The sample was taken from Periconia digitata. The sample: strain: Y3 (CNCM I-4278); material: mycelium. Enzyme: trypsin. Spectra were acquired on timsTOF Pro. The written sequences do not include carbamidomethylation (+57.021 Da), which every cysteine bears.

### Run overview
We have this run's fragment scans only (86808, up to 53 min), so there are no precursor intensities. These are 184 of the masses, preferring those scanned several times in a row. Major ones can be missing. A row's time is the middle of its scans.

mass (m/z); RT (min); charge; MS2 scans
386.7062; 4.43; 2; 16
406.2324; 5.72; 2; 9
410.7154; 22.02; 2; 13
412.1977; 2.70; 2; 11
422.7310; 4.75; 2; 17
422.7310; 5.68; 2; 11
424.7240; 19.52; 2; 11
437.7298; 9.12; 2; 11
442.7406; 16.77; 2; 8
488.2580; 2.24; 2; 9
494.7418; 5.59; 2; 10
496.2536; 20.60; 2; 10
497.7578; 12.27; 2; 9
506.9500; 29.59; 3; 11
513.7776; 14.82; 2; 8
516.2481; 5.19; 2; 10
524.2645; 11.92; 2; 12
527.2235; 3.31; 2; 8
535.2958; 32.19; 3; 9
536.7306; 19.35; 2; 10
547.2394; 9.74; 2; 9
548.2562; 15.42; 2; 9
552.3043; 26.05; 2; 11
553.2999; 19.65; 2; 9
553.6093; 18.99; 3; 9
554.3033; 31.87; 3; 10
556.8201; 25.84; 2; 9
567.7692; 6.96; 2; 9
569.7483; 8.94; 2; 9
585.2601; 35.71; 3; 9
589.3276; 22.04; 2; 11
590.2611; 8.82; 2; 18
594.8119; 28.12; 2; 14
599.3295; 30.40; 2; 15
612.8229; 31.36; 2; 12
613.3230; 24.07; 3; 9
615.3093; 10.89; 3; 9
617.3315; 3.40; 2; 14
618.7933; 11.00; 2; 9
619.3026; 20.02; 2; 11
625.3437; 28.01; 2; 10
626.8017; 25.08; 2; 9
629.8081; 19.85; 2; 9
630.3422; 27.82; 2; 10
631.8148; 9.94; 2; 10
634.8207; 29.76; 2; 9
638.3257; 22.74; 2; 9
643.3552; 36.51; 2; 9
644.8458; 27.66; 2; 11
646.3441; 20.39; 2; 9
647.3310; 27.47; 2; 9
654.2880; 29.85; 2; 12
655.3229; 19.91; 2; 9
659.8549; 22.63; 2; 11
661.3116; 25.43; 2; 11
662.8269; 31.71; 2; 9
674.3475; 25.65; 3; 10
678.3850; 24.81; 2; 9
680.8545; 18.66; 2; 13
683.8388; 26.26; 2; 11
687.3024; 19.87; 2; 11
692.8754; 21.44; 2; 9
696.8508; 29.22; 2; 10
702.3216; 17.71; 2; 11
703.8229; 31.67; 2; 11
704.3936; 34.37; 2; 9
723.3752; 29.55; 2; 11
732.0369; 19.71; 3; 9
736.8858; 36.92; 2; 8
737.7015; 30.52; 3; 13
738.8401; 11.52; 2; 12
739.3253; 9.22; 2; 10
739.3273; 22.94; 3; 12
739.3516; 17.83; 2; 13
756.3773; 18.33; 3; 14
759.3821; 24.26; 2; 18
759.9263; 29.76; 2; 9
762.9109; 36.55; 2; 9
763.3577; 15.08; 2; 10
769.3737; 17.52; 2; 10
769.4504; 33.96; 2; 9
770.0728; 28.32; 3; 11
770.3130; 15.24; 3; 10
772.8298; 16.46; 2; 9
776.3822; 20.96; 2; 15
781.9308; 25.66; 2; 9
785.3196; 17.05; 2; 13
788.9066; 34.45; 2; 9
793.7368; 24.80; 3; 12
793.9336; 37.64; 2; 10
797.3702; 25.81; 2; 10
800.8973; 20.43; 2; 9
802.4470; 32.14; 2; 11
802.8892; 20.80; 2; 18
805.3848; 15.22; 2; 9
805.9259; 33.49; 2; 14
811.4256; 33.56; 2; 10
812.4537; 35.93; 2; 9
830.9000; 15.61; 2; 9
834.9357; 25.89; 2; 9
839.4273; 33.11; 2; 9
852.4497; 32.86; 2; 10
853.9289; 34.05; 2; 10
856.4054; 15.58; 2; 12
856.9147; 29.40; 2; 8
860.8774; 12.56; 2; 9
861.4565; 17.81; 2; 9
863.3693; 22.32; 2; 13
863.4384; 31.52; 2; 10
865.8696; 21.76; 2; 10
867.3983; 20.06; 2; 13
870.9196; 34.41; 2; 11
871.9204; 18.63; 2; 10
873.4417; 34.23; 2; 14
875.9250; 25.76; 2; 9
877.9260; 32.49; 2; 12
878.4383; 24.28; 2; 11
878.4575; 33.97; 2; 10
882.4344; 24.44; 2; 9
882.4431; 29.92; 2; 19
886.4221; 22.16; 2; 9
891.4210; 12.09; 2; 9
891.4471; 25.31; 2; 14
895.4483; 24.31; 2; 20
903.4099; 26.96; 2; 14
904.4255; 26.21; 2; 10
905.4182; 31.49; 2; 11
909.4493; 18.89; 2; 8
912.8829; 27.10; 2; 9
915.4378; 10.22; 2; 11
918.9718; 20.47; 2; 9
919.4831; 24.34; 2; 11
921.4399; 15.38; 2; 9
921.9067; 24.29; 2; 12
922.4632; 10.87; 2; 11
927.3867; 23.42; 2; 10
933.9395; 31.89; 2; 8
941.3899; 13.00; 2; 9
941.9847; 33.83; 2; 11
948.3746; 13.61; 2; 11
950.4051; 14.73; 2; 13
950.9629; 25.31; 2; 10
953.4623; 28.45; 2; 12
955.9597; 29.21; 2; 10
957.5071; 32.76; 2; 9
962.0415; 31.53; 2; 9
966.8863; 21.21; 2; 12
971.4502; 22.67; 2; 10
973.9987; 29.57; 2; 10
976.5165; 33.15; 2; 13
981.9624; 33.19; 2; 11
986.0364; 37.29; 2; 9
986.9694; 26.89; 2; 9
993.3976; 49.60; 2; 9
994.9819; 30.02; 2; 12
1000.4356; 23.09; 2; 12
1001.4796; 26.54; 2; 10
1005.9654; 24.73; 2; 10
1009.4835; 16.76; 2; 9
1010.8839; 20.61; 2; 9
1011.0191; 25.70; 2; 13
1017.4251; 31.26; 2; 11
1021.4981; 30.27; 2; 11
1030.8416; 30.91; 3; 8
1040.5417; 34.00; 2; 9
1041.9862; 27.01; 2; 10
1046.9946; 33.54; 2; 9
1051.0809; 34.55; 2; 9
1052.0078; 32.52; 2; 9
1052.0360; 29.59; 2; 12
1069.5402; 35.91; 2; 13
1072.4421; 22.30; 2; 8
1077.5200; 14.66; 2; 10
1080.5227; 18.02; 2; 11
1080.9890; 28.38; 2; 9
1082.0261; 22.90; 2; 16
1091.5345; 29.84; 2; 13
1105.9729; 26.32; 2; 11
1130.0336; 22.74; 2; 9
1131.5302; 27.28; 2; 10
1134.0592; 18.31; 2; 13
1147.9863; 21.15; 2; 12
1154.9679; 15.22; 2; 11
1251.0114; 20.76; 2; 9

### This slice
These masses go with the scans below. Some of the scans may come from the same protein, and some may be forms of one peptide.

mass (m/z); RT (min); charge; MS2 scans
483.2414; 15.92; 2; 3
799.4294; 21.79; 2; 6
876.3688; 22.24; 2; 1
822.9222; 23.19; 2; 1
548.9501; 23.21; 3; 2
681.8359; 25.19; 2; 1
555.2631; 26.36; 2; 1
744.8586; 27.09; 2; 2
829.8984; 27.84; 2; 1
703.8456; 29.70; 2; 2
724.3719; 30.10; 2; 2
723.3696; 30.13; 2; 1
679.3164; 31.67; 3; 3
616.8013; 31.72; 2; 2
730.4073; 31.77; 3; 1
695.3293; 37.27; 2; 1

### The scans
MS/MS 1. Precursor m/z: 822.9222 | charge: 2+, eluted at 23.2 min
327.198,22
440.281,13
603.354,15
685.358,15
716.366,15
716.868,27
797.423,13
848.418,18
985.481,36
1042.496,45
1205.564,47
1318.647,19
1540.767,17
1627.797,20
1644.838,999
Marked peaks:
685.36	y6
848.42	y7
985.48	y8
1042.50	y9
1205.56	y10
1318.65	y11
716.37	y12 2+
327.20	b3
440.28	b4
603.35	b5
797.42	b7
1644.84	p
Potential peptides: {"NVLIYGHYDVQPAR": "very strong"}
Source protein: Peptidase M20 dimerisation domain-containing protein (PDIGIT_LOCUS6745, A0A9W4XUT8)

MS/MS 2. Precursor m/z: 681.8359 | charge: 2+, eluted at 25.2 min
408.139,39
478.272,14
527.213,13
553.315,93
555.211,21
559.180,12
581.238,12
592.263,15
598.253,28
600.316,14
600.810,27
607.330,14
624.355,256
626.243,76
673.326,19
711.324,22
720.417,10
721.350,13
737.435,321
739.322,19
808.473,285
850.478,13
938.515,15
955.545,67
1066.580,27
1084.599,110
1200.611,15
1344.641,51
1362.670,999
Marked peaks:
553.32	y4
624.36	y5
737.44	y6
808.47	y7
955.55	y8
478.27	y8 2+
1084.60	y9
600.32	y10 2+
408.14	b3
555.21	b4
626.24	b5
739.32	b6
607.33	y5-NH3
720.42	y6-NH3
938.52	y8-NH3
1066.58	y9-H2O
527.21	a4
673.33	p-NH3 2+
1362.67	p
Potential peptides: {"YDEFAIAHQLR": "very strong"}
Source protein: Glutamate decarboxylase (PDIGIT_LOCUS9837, A0A9W4UKU9)

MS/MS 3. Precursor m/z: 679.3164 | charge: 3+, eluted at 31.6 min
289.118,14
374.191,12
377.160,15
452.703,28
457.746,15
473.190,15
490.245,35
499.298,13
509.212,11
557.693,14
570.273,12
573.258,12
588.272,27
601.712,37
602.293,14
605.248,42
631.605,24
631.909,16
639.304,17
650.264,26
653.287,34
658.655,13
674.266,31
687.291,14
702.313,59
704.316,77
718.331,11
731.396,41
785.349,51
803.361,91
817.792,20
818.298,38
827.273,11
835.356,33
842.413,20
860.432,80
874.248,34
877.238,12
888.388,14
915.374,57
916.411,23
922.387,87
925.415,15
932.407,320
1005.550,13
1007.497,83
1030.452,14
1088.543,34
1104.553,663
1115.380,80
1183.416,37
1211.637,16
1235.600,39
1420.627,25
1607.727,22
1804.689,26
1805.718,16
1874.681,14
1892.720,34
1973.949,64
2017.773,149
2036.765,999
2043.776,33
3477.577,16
Marked peaks:
377.16	y3
490.25	y4
731.40	y6
860.43	y7
1007.50	y8
1104.55	y9
588.27	b5
702.31	b6
803.36	b7
932.41	b8
653.29	b11 2+
842.41	y7-H2O
570.27	b5-H2O
785.35	b7-H2O
915.37	b8-NH3
Potential peptides: {"KTDGWNTEPFELQIDDK": "very strong"}
Source protein: Peptidase M20 dimerisation domain-containing protein (PDIGIT_LOCUS6745, A0A9W4XUT8)

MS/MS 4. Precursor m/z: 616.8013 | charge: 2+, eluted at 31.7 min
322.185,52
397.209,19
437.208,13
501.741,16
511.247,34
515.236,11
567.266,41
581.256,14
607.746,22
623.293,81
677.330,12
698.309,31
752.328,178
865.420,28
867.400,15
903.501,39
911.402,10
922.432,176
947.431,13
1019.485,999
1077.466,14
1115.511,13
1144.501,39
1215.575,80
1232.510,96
Marked peaks:
322.19	y2
437.21	y3
623.29	y4
752.33	y5
865.42	y6
922.43	y7
1019.49	y8
567.27	y9 2+
1115.51	y9-H2O
698.31	int(PGLEWD)
Potential peptides: {"VNPGLEWDFR": "very strong"}
Source protein: Glutamate decarboxylase (PDIGIT_LOCUS9837, A0A9W4UKU9)

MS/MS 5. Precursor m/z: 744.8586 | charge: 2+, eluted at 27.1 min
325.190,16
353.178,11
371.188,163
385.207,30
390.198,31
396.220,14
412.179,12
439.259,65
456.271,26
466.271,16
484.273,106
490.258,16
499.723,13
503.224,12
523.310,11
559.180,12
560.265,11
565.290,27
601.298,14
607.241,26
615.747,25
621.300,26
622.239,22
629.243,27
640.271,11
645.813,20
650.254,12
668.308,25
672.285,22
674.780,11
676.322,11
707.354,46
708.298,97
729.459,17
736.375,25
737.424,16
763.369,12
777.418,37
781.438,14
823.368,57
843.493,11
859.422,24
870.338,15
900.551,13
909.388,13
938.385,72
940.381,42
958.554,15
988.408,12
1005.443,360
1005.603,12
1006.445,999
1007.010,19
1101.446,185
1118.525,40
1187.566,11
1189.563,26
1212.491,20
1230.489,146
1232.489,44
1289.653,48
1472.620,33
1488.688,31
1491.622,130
Marked peaks:
1005.44	y9
503.22	y9 2+
1118.53	y10
1189.56	y11
371.19	b4
484.27	b5
781.44	b8
988.41	y9-NH3
353.18	b4-H2O
385.21	int(PSIS)
Potential peptides: {"EAVAIPSISSEDDR": "strong"}
Source protein: Peptidase M20 dimerisation domain-containing protein (PDIGIT_LOCUS6745, A0A9W4XUT8)

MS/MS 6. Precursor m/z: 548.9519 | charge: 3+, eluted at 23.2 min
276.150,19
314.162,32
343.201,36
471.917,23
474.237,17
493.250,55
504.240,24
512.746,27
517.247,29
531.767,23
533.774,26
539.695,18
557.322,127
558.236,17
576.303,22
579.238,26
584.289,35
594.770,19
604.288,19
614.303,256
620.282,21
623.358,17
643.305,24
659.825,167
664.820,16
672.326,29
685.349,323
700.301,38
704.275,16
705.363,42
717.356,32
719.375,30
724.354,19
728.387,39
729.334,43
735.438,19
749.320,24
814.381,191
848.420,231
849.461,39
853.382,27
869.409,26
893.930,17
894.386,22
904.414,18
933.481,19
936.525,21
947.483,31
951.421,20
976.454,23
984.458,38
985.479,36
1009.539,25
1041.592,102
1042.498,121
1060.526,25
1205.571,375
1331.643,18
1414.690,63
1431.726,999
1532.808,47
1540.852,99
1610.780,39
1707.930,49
The same neutral mass as scan 1, at another charge and at about the same time. Recurring here: that scan's y7, y8, y9 and y10.
Marked peaks:
848.42	y7
985.48	y8
1042.50	y9
1205.57	y10
659.83	y11 2+
1431.73	y12
512.75	y9-H2O 2+
594.77	y10-NH3 2+
1414.69	y12-NH3
643.31	b11-NH3 2+
Potential peptides: {"NVLIYGHYDVQPAR": "strong"}
Source protein: Peptidase M20 dimerisation domain-containing protein (PDIGIT_LOCUS6745, A0A9W4XUT8)

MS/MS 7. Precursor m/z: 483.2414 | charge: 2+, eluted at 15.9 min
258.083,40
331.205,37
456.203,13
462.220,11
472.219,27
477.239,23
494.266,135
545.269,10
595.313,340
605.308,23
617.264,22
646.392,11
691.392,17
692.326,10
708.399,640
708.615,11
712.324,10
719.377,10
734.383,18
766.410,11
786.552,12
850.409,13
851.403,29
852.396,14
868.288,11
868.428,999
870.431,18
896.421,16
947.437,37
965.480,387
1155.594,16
Marked peaks:
331.21	y3
494.27	y4
595.31	y5
708.40	y6
868.43	y7
472.22	b4
477.24	y4-NH3
850.41	y7-H2O
851.40	y7-NH3
617.26	b5-H2O
965.48	p
Potential peptides: {"PCLTYGVR": "very strong"}
Source protein: Peptidase M20 dimerisation domain-containing protein (PDIGIT_LOCUS6745, A0A9W4XUT8)

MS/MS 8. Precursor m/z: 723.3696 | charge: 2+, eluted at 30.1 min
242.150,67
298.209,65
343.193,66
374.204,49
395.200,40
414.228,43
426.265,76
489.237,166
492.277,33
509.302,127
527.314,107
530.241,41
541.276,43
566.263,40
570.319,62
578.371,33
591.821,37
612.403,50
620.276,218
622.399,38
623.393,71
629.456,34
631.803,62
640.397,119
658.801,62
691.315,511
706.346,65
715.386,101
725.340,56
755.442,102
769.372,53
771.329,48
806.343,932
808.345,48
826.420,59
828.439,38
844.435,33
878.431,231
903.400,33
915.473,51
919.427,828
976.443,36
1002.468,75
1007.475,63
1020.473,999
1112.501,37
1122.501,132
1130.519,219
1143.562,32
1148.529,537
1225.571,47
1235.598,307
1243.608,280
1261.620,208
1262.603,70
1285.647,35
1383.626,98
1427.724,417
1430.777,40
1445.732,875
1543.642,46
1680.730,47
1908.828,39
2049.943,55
Marked peaks:
489.24	y4
620.28	y5
691.32	y6
806.34	y7
919.43	y8
1020.47	y9
1148.53	y10
1261.62	y11
298.21	b3
426.27	b4
527.31	b5
640.40	b6
1143.56	b11
1002.47	y9-H2O
1130.52	y10-H2O
566.26	y10-NH3 2+
1243.61	y11-H2O
509.30	b5-H2O
612.40	a6
1445.73	p
242.15	int(LQ)
343.19	int(LQT)
Potential peptides: {"LALQTLDAMDAQR": "very strong"}
Source protein: Glutamate decarboxylase (PDIGIT_LOCUS9837, A0A9W4UKU9)

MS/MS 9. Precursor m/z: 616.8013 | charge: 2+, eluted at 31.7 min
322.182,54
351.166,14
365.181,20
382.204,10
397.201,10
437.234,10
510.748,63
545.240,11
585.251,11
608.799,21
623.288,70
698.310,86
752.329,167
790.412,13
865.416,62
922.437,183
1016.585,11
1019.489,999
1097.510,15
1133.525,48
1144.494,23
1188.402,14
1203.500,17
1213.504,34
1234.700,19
The same precursor as scan 4 and at about the same time. Recurring here: that scan's y2, y4, y5, y6, y7 and y8.
Marked peaks:
322.18	y2
623.29	y4
752.33	y5
865.42	y6
922.44	y7
1019.49	y8
1133.53	y9
351.17	b4-NH3
382.20	int(NPGL)
698.31	int(PGLEWD)
Potential peptides: {"VNPGLEWDFR": "very strong"}
Source protein: Glutamate decarboxylase (PDIGIT_LOCUS9837, A0A9W4UKU9)

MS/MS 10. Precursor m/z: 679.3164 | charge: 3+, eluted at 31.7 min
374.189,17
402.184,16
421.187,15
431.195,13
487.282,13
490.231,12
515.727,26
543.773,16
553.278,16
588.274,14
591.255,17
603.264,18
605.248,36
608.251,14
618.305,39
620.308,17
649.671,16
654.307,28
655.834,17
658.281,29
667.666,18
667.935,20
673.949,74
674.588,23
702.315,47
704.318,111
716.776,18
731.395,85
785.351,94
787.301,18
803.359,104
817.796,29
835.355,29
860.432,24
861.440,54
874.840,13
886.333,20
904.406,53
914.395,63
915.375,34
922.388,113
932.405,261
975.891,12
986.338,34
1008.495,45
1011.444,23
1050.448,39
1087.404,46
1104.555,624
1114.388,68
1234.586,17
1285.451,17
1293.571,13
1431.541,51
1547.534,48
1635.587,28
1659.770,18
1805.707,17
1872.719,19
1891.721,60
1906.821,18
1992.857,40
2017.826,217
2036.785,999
The same precursor as scan 3 and at about the same time. Shared peaks include that scan's b5, b6, b7, b8, y6, y7 and y9.
Marked peaks:
618.31	y5
731.40	y6
860.43	y7
1104.56	y9
588.27	b5
702.32	b6
803.36	b7
402.18	b7 2+
932.41	b8
1659.77	b14
543.77	y9-H2O 2+
785.35	b7-H2O
914.40	b8-H2O
915.38	b8-NH3
1011.44	b9-H2O
904.41	a8
Potential peptides: {"KTDGWNTEPFELQIDDK": "very strong"}
Source protein: Peptidase M20 dimerisation domain-containing protein (PDIGIT_LOCUS6745, A0A9W4XUT8)

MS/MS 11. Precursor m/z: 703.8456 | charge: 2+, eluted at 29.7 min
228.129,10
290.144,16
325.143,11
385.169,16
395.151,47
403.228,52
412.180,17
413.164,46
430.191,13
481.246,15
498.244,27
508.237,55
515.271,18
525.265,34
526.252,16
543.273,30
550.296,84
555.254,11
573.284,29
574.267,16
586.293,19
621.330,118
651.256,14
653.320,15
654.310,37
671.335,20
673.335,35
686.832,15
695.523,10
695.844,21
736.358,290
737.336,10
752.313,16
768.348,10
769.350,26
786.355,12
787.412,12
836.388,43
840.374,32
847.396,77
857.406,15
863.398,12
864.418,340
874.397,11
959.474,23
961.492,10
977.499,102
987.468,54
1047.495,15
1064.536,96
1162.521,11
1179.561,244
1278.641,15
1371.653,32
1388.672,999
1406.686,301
Marked peaks:
290.14	y2
403.23	y3
550.30	y4
621.33	y5
736.36	y6
864.42	y7
977.50	y8
1064.54	y9
1179.56	y10
1278.64	y11
430.19	b4
543.27	b5
671.34	b6
786.36	b7
857.41	b8
847.40	y7-NH3
1047.50	y9-NH3
1162.52	y10-NH3
412.18	b4-H2O
413.16	b4-NH3
525.27	b5-H2O
526.25	b5-NH3
653.32	b6-H2O
654.31	b6-NH3
768.35	b7-H2O
840.37	b8-NH3
1406.69	p
Potential peptides: {"QVDSLQDAFIDR": "very strong"}
Source protein: Peptidase M20 dimerisation domain-containing protein (PDIGIT_LOCUS6745, A0A9W4XUT8)

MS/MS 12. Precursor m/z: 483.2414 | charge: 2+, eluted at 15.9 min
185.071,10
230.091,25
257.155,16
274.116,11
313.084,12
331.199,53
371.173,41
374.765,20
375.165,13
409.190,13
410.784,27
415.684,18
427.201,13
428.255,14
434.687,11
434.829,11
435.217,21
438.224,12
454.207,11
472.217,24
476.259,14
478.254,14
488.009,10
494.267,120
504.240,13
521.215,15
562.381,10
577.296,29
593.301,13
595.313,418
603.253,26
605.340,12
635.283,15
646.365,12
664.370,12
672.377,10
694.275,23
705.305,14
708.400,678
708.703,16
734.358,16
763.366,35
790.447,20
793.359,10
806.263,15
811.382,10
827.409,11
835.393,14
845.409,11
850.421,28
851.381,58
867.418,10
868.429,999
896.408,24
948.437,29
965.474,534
Same precursor as scan 7 and at about the same time. The peaks in common include scan 7's b4, y4, y5, y6 and y7.
Marked peaks:
494.27	y4
595.31	y5
708.40	y6
868.43	y7
371.17	b3
472.22	b4
635.28	b5
257.16	y2-NH3
476.26	y4-H2O
850.42	y7-H2O
454.21	b4-H2O
230.09	a2
375.17	int(CLT)
Potential peptides: {"PCLTYGVR": "very strong"}
Source protein: Peptidase M20 dimerisation domain-containing protein (PDIGIT_LOCUS6745, A0A9W4XUT8)

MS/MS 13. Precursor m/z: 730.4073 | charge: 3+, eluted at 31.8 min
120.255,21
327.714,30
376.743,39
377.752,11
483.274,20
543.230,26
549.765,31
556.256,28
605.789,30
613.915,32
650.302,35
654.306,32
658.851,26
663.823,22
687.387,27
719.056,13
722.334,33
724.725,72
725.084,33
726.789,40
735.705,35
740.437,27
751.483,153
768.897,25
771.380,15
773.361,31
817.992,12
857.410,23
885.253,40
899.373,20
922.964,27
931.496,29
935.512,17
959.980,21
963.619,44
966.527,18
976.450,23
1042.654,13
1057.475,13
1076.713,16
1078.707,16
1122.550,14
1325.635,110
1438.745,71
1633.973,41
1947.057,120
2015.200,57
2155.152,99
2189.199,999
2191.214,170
Marked peaks:
327.71	y6 2+
751.48	y7
963.62	y9
1076.71	y10
740.44	y13 2+
1633.97	y15
1947.06	y18
687.39	y19 3+
976.45	b9
1325.64	b12
1438.75	b13
724.73	p-NH3 3+
2189.20	p
Potential peptides: {"ELGQQPGHEHLVLPPVLLGR": "strong"}
Source protein: Peptidase M20 dimerisation domain-containing protein (PDIGIT_LOCUS6745, A0A9W4XUT8)

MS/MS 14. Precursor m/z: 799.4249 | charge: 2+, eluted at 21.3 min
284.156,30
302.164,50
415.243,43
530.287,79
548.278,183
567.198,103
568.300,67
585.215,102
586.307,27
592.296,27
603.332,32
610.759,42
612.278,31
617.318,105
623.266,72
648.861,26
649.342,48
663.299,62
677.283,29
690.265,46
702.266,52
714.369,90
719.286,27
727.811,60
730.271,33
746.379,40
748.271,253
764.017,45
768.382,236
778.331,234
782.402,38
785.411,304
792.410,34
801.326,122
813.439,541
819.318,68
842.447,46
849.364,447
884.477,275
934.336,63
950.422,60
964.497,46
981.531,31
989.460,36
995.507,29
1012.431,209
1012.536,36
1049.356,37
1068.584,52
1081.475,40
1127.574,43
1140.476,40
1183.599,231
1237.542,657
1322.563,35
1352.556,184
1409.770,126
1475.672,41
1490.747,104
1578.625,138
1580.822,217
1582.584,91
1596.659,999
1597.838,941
Marked peaks:
530.29	y5
617.32	y6
813.44	y8
884.48	y9
1012.54	y10
1183.60	y12
592.30	y12 2+
1409.77	y14
302.16	b3
586.31	b6
714.37	b7
785.41	b8
981.53	b10
995.51	y10-NH3
284.16	b3-H2O
568.30	b6-H2O
768.38	b8-NH3
964.50	b10-NH3
1597.84	p
Potential peptides: {"STLLGNQAPVSPTANK": "very strong"}
Source protein: Glutamate decarboxylase (PDIGIT_LOCUS9837, A0A9W4UKU9)
Likely co-fragmented peptide: EDDPQYADDPEFR, 2+, precursor 798.82. Ions: y4 548.28, b5 585.22, b6 748.27, y6 778.33, y7 849.36, b8 934.34, y8 1012.43, b9 1049.36, y10 1237.54

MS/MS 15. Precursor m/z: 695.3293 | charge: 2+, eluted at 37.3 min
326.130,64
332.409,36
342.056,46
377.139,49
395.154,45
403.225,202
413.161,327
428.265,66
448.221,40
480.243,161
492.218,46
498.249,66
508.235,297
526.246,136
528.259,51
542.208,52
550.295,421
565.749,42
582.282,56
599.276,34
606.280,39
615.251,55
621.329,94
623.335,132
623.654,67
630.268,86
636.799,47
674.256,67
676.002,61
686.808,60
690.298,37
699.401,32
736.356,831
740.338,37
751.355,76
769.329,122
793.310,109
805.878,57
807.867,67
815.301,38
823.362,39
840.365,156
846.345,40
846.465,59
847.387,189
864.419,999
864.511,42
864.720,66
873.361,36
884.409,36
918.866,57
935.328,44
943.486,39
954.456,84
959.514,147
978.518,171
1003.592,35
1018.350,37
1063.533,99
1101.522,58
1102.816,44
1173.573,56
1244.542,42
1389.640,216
Against scan 11, this peptide measures about 17.03 Da lighter. The peaks in common include that scan's y3, y4, y5, y6 and y7. Shifted by that mass: scan 11's b4 to 413.16, b5 to 526.25, b7 to 769.33, b8 to 840.37.
Marked peaks:
403.23	y3
550.30	y4
621.33	y5
736.36	y6
864.42	y7
326.13	b3
413.16	b4
526.25	b5
769.33	b7
840.37	b8
847.39	y7-NH3
480.24	y8-H2O 2+
395.15	b4-H2O
508.24	b5-H2O
498.25	a5
686.81	p-NH3 2+
Potential peptides: {"(pyro)-QVDSLQDAFIDR": "very strong"}
Source protein: Peptidase M20 dimerisation domain-containing protein (PDIGIT_LOCUS6745, A0A9W4XUT8)

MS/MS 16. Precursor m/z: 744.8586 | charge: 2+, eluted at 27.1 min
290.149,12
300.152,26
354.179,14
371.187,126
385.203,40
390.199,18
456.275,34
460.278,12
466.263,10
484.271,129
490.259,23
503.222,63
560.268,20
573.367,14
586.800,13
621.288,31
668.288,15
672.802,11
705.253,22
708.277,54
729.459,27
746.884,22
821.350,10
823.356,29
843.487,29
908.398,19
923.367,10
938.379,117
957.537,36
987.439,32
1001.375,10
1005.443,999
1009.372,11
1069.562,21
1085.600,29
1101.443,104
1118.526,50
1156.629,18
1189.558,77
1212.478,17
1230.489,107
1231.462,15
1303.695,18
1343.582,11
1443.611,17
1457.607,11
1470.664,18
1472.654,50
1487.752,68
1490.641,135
The same precursor as scan 5 and at about the same time. The peaks in common include scan 5's b4, b5, y9, y9 2+, y10 and y11.
Marked peaks:
290.15	y2
708.28	y6
821.35	y7
908.40	y8
1005.44	y9
503.22	y9 2+
1118.53	y10
1189.56	y11
300.15	b3
371.19	b4
484.27	b5
987.44	y9-H2O
466.26	b5-H2O
456.28	a5
385.20	int(PSIS)
Potential peptides: {"EAVAIPSISSEDDR": "very strong"}
Source protein: Peptidase M20 dimerisation domain-containing protein (PDIGIT_LOCUS6745, A0A9W4XUT8)

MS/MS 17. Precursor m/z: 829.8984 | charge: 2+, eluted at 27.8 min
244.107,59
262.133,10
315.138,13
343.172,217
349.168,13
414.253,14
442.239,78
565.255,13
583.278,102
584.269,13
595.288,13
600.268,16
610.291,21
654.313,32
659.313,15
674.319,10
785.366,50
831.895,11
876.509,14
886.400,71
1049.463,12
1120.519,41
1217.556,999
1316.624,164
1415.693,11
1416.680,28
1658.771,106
Marked peaks:
262.13	y2
349.17	y3
583.28	y5
654.31	y6
785.37	y7
886.40	y8
1049.46	y9
1120.52	y10
1217.56	y11
1316.62	y12
1415.69	y13
244.11	b2
343.17	b3
442.24	b4
600.27	y11-H2O 2+
Potential peptides: {"GWVVPAYTMAPHSDK": "very strong"}
Source protein: Glutamate decarboxylase (PDIGIT_LOCUS9837, A0A9W4UKU9)

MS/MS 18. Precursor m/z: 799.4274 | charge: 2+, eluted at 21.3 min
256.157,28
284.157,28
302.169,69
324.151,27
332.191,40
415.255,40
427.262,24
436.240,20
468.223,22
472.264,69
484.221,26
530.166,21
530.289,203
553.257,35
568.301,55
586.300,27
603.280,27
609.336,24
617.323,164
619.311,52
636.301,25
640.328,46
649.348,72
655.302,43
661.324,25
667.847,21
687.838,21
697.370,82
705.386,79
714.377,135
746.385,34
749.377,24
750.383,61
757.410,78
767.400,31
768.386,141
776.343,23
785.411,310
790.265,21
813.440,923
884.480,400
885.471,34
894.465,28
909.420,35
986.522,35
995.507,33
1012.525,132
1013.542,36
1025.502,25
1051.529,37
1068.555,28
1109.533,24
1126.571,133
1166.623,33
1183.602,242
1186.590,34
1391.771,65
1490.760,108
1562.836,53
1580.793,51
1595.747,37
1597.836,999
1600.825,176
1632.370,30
Same precursor as scan 14 and at about the same time. Shared peaks include that scan's b7, b8, y5, y6, y8, y9, y10 and y12.
Marked peaks:
332.19	y3
530.29	y5
617.32	y6
813.44	y8
884.48	y9
1012.53	y10
1126.57	y11
1183.60	y12
705.39	y14 2+
302.17	b3
415.26	b4
714.38	b7
785.41	b8
1068.56	b11
995.51	y10-NH3
640.33	y13-NH3 2+
1391.77	y14-H2O
284.16	b3-H2O
568.30	b6-H2O
767.40	b8-H2O
768.39	b8-NH3
1051.53	b11-NH3
1597.84	p
Potential peptides: {"STLLGNQAPVSPTANK": "very strong"}
Source protein: Glutamate decarboxylase (PDIGIT_LOCUS9837, A0A9W4UKU9)

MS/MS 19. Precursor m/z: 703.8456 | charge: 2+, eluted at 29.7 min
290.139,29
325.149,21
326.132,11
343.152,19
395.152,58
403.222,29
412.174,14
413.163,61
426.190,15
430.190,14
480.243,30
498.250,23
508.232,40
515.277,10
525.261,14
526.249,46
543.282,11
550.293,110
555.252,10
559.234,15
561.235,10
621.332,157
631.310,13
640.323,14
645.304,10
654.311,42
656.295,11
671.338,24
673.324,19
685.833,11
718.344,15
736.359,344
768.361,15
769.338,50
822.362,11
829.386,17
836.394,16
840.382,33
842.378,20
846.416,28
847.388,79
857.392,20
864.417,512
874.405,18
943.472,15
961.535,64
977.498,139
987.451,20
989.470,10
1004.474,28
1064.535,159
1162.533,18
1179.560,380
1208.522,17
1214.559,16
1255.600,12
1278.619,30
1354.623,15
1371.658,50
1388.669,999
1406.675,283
The same precursor as scan 11 and at about the same time. The peaks in common include scan 11's y4, y5, y6, y7, y8, y9, y10 and y11.
Marked peaks:
290.14	y2
403.22	y3
550.29	y4
621.33	y5
736.36	y6
864.42	y7
977.50	y8
1064.54	y9
1179.56	y10
1278.62	y11
430.19	b4
543.28	b5
671.34	b6
857.39	b8
1004.47	b9
718.34	y6-H2O
846.42	y7-H2O
847.39	y7-NH3
480.24	y8-H2O 2+
1162.53	y10-NH3
631.31	y11-NH3 2+
325.15	b3-H2O
326.13	b3-NH3
412.17	b4-H2O
413.16	b4-NH3
525.26	b5-H2O
526.25	b5-NH3
654.31	b6-NH3
768.36	b7-H2O
769.34	b7-NH3
840.38	b8-NH3
987.45	b9-NH3
1214.56	b11-H2O
515.28	a5
1406.68	p
Potential peptides: {"QVDSLQDAFIDR": "very strong"}
Source protein: Peptidase M20 dimerisation domain-containing protein (PDIGIT_LOCUS6745, A0A9W4XUT8)

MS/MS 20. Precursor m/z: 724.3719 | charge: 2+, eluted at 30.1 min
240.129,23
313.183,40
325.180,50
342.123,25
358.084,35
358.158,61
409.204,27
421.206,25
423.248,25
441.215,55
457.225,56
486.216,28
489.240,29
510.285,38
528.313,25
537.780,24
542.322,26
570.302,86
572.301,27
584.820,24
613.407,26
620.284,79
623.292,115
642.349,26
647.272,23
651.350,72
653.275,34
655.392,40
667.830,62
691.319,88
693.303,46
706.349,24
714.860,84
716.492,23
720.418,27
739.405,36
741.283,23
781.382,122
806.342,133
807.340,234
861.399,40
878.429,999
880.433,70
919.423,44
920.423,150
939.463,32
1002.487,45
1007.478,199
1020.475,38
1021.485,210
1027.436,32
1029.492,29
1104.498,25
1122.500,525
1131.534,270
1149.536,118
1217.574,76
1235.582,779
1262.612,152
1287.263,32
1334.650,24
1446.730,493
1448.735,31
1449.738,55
Marked peaks:
489.24	y4
620.28	y5
691.32	y6
806.34	y7
919.42	y8
1020.48	y9
1149.54	y10
1262.61	y11
528.31	b5
1002.49	y9-H2O
623.29	y11-NH3 2+
510.29	b5-H2O
714.86	p-H2O 2+
1446.73	p
807.34	y7 iso1
920.42	y8 iso1
1021.49	y9 iso1
Potential peptides: {"LALQ(deam)TLDAMDAQR at M+1": "moderate", "LALQTLDAMDAQR at M+2": "very weak"}
Deamidation and a 13C precursor both add about 1 Da.
Source protein: Glutamate decarboxylase (PDIGIT_LOCUS9837, A0A9W4UKU9)

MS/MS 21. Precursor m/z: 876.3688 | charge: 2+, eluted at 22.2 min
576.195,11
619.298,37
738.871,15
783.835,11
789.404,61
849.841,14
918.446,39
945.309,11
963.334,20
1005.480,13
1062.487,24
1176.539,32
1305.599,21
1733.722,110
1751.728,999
Marked peaks:
619.30	y5
789.40	y7
918.45	y8
1005.48	y9
1062.49	y10
1176.54	y11
1305.60	y12
576.20	b5
963.33	b9
945.31	b9-H2O
1751.73	p
Potential peptides: {"EGMEENGSEGLDDTIR": "strong"}
Source protein: Peptidase M20 dimerisation domain-containing protein (PDIGIT_LOCUS6745, A0A9W4XUT8)

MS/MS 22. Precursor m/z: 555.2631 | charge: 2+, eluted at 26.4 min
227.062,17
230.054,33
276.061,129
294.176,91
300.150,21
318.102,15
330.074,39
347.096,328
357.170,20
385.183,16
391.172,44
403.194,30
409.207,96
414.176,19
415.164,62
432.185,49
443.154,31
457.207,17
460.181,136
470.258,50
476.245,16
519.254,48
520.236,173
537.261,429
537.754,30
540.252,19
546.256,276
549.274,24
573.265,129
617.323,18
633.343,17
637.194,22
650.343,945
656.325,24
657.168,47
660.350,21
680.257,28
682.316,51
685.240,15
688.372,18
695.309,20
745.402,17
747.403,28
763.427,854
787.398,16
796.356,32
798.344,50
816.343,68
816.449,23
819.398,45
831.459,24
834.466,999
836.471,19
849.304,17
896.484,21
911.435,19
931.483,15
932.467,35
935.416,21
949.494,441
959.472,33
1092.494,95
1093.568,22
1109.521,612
Marked peaks:
294.18	y2
409.21	y3
537.26	y4
650.34	y5
763.43	y6
834.47	y7
949.49	y8
276.06	b2
347.10	b3
460.18	b4
573.27	b5
816.34	b7
519.25	y4-H2O
520.24	y4-NH3
745.40	y6-H2O
816.45	y7-H2O
931.48	y8-H2O
932.47	y8-NH3
798.34	b7-H2O
432.19	a4
546.26	p-H2O 2+
1109.52	p
300.15	int(DAL)
357.17	int(IQD)
470.26	int(LIQD)
Potential peptides: {"CDALIQDFK": "very strong"}
Source protein: Glutamate decarboxylase (PDIGIT_LOCUS9837, A0A9W4UKU9)

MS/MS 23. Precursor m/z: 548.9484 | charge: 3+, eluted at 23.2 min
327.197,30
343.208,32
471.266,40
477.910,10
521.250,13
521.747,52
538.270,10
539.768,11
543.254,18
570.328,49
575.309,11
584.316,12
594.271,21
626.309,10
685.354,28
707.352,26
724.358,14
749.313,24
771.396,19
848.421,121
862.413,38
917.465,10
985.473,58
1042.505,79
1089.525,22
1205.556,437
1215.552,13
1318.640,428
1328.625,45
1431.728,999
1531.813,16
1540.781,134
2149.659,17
The same neutral mass as scan 1, at another charge and at about the same time. Shared peaks include scan 1's b3, y6, y7, y8, y9, y10 and y11.
Marked peaks:
343.21	y3
471.27	y4
570.33	y5
685.35	y6
848.42	y7
985.47	y8
1042.51	y9
521.75	y9 2+
1205.56	y10
1318.64	y11
1431.73	y12
477.91	y12 3+
327.20	b3
538.27	b9 2+
594.27	y10-H2O 2+
707.35	y12-H2O 2+
Potential peptides: {"NVLIYGHYDVQPAR": "very strong"}
Source protein: Peptidase M20 dimerisation domain-containing protein (PDIGIT_LOCUS6745, A0A9W4XUT8)

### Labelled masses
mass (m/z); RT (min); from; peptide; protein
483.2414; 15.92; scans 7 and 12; PCLTYGVR; Peptidase M20 dimerisation domain-containing protein (A0A9W4XUT8)
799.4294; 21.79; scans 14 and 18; STLLGNQAPVSPTANK; Glutamate decarboxylase (A0A9W4UKU9)
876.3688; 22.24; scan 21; EGMEENGSEGLDDTIR; Peptidase M20 dimerisation domain-containing protein (A0A9W4XUT8)
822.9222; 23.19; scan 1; NVLIYGHYDVQPAR; Peptidase M20 dimerisation domain-containing protein (A0A9W4XUT8)
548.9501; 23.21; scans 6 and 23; NVLIYGHYDVQPAR; Peptidase M20 dimerisation domain-containing protein (A0A9W4XUT8)
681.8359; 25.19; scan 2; YDEFAIAHQLR; Glutamate decarboxylase (A0A9W4UKU9)
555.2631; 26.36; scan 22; CDALIQDFK; Glutamate decarboxylase (A0A9W4UKU9)
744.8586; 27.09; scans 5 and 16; EAVAIPSISSEDDR; Peptidase M20 dimerisation domain-containing protein (A0A9W4XUT8)
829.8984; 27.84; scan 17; GWVVPAYTMAPHSDK; Glutamate decarboxylase (A0A9W4UKU9)
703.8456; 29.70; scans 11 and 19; QVDSLQDAFIDR; Peptidase M20 dimerisation domain-containing protein (A0A9W4XUT8)
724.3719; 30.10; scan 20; LALQ(deam)TLDAMDAQR at M+1 (uncertain); Glutamate decarboxylase (A0A9W4UKU9)
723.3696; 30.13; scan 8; LALQTLDAMDAQR; Glutamate decarboxylase (A0A9W4UKU9)
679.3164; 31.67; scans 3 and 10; KTDGWNTEPFELQIDDK; Peptidase M20 dimerisation domain-containing protein (A0A9W4XUT8)
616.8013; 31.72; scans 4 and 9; VNPGLEWDFR; Glutamate decarboxylase (A0A9W4UKU9)
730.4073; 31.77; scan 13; ELGQQPGHEHLVLPPVLLGR; Peptidase M20 dimerisation domain-containing protein (A0A9W4XUT8)
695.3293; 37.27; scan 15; (pyro)-QVDSLQDAFIDR; Peptidase M20 dimerisation domain-containing protein (A0A9W4XUT8)

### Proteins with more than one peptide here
- Scans 1, 3, 5, 6, 7, 10, 11, 12, 13, 15, 16, 19, 21 and 23: 7 peptides of Peptidase M20 dimerisation domain-containing protein (PDIGIT_LOCUS6745, A0A9W4XUT8). These scans cover residues 109-120, 123-136, 162-181, 190-220, 261-276 and 302-309 of its 573 residues.
- Scans 2, 4, 8, 9, 14, 17, 18, 20 and 22: 6 peptides of Glutamate decarboxylase (PDIGIT_LOCUS9837, A0A9W4UKU9). These scans cover residues 276-285, 410-420, 423-437, 454-475 and 492-507 of its 529 residues.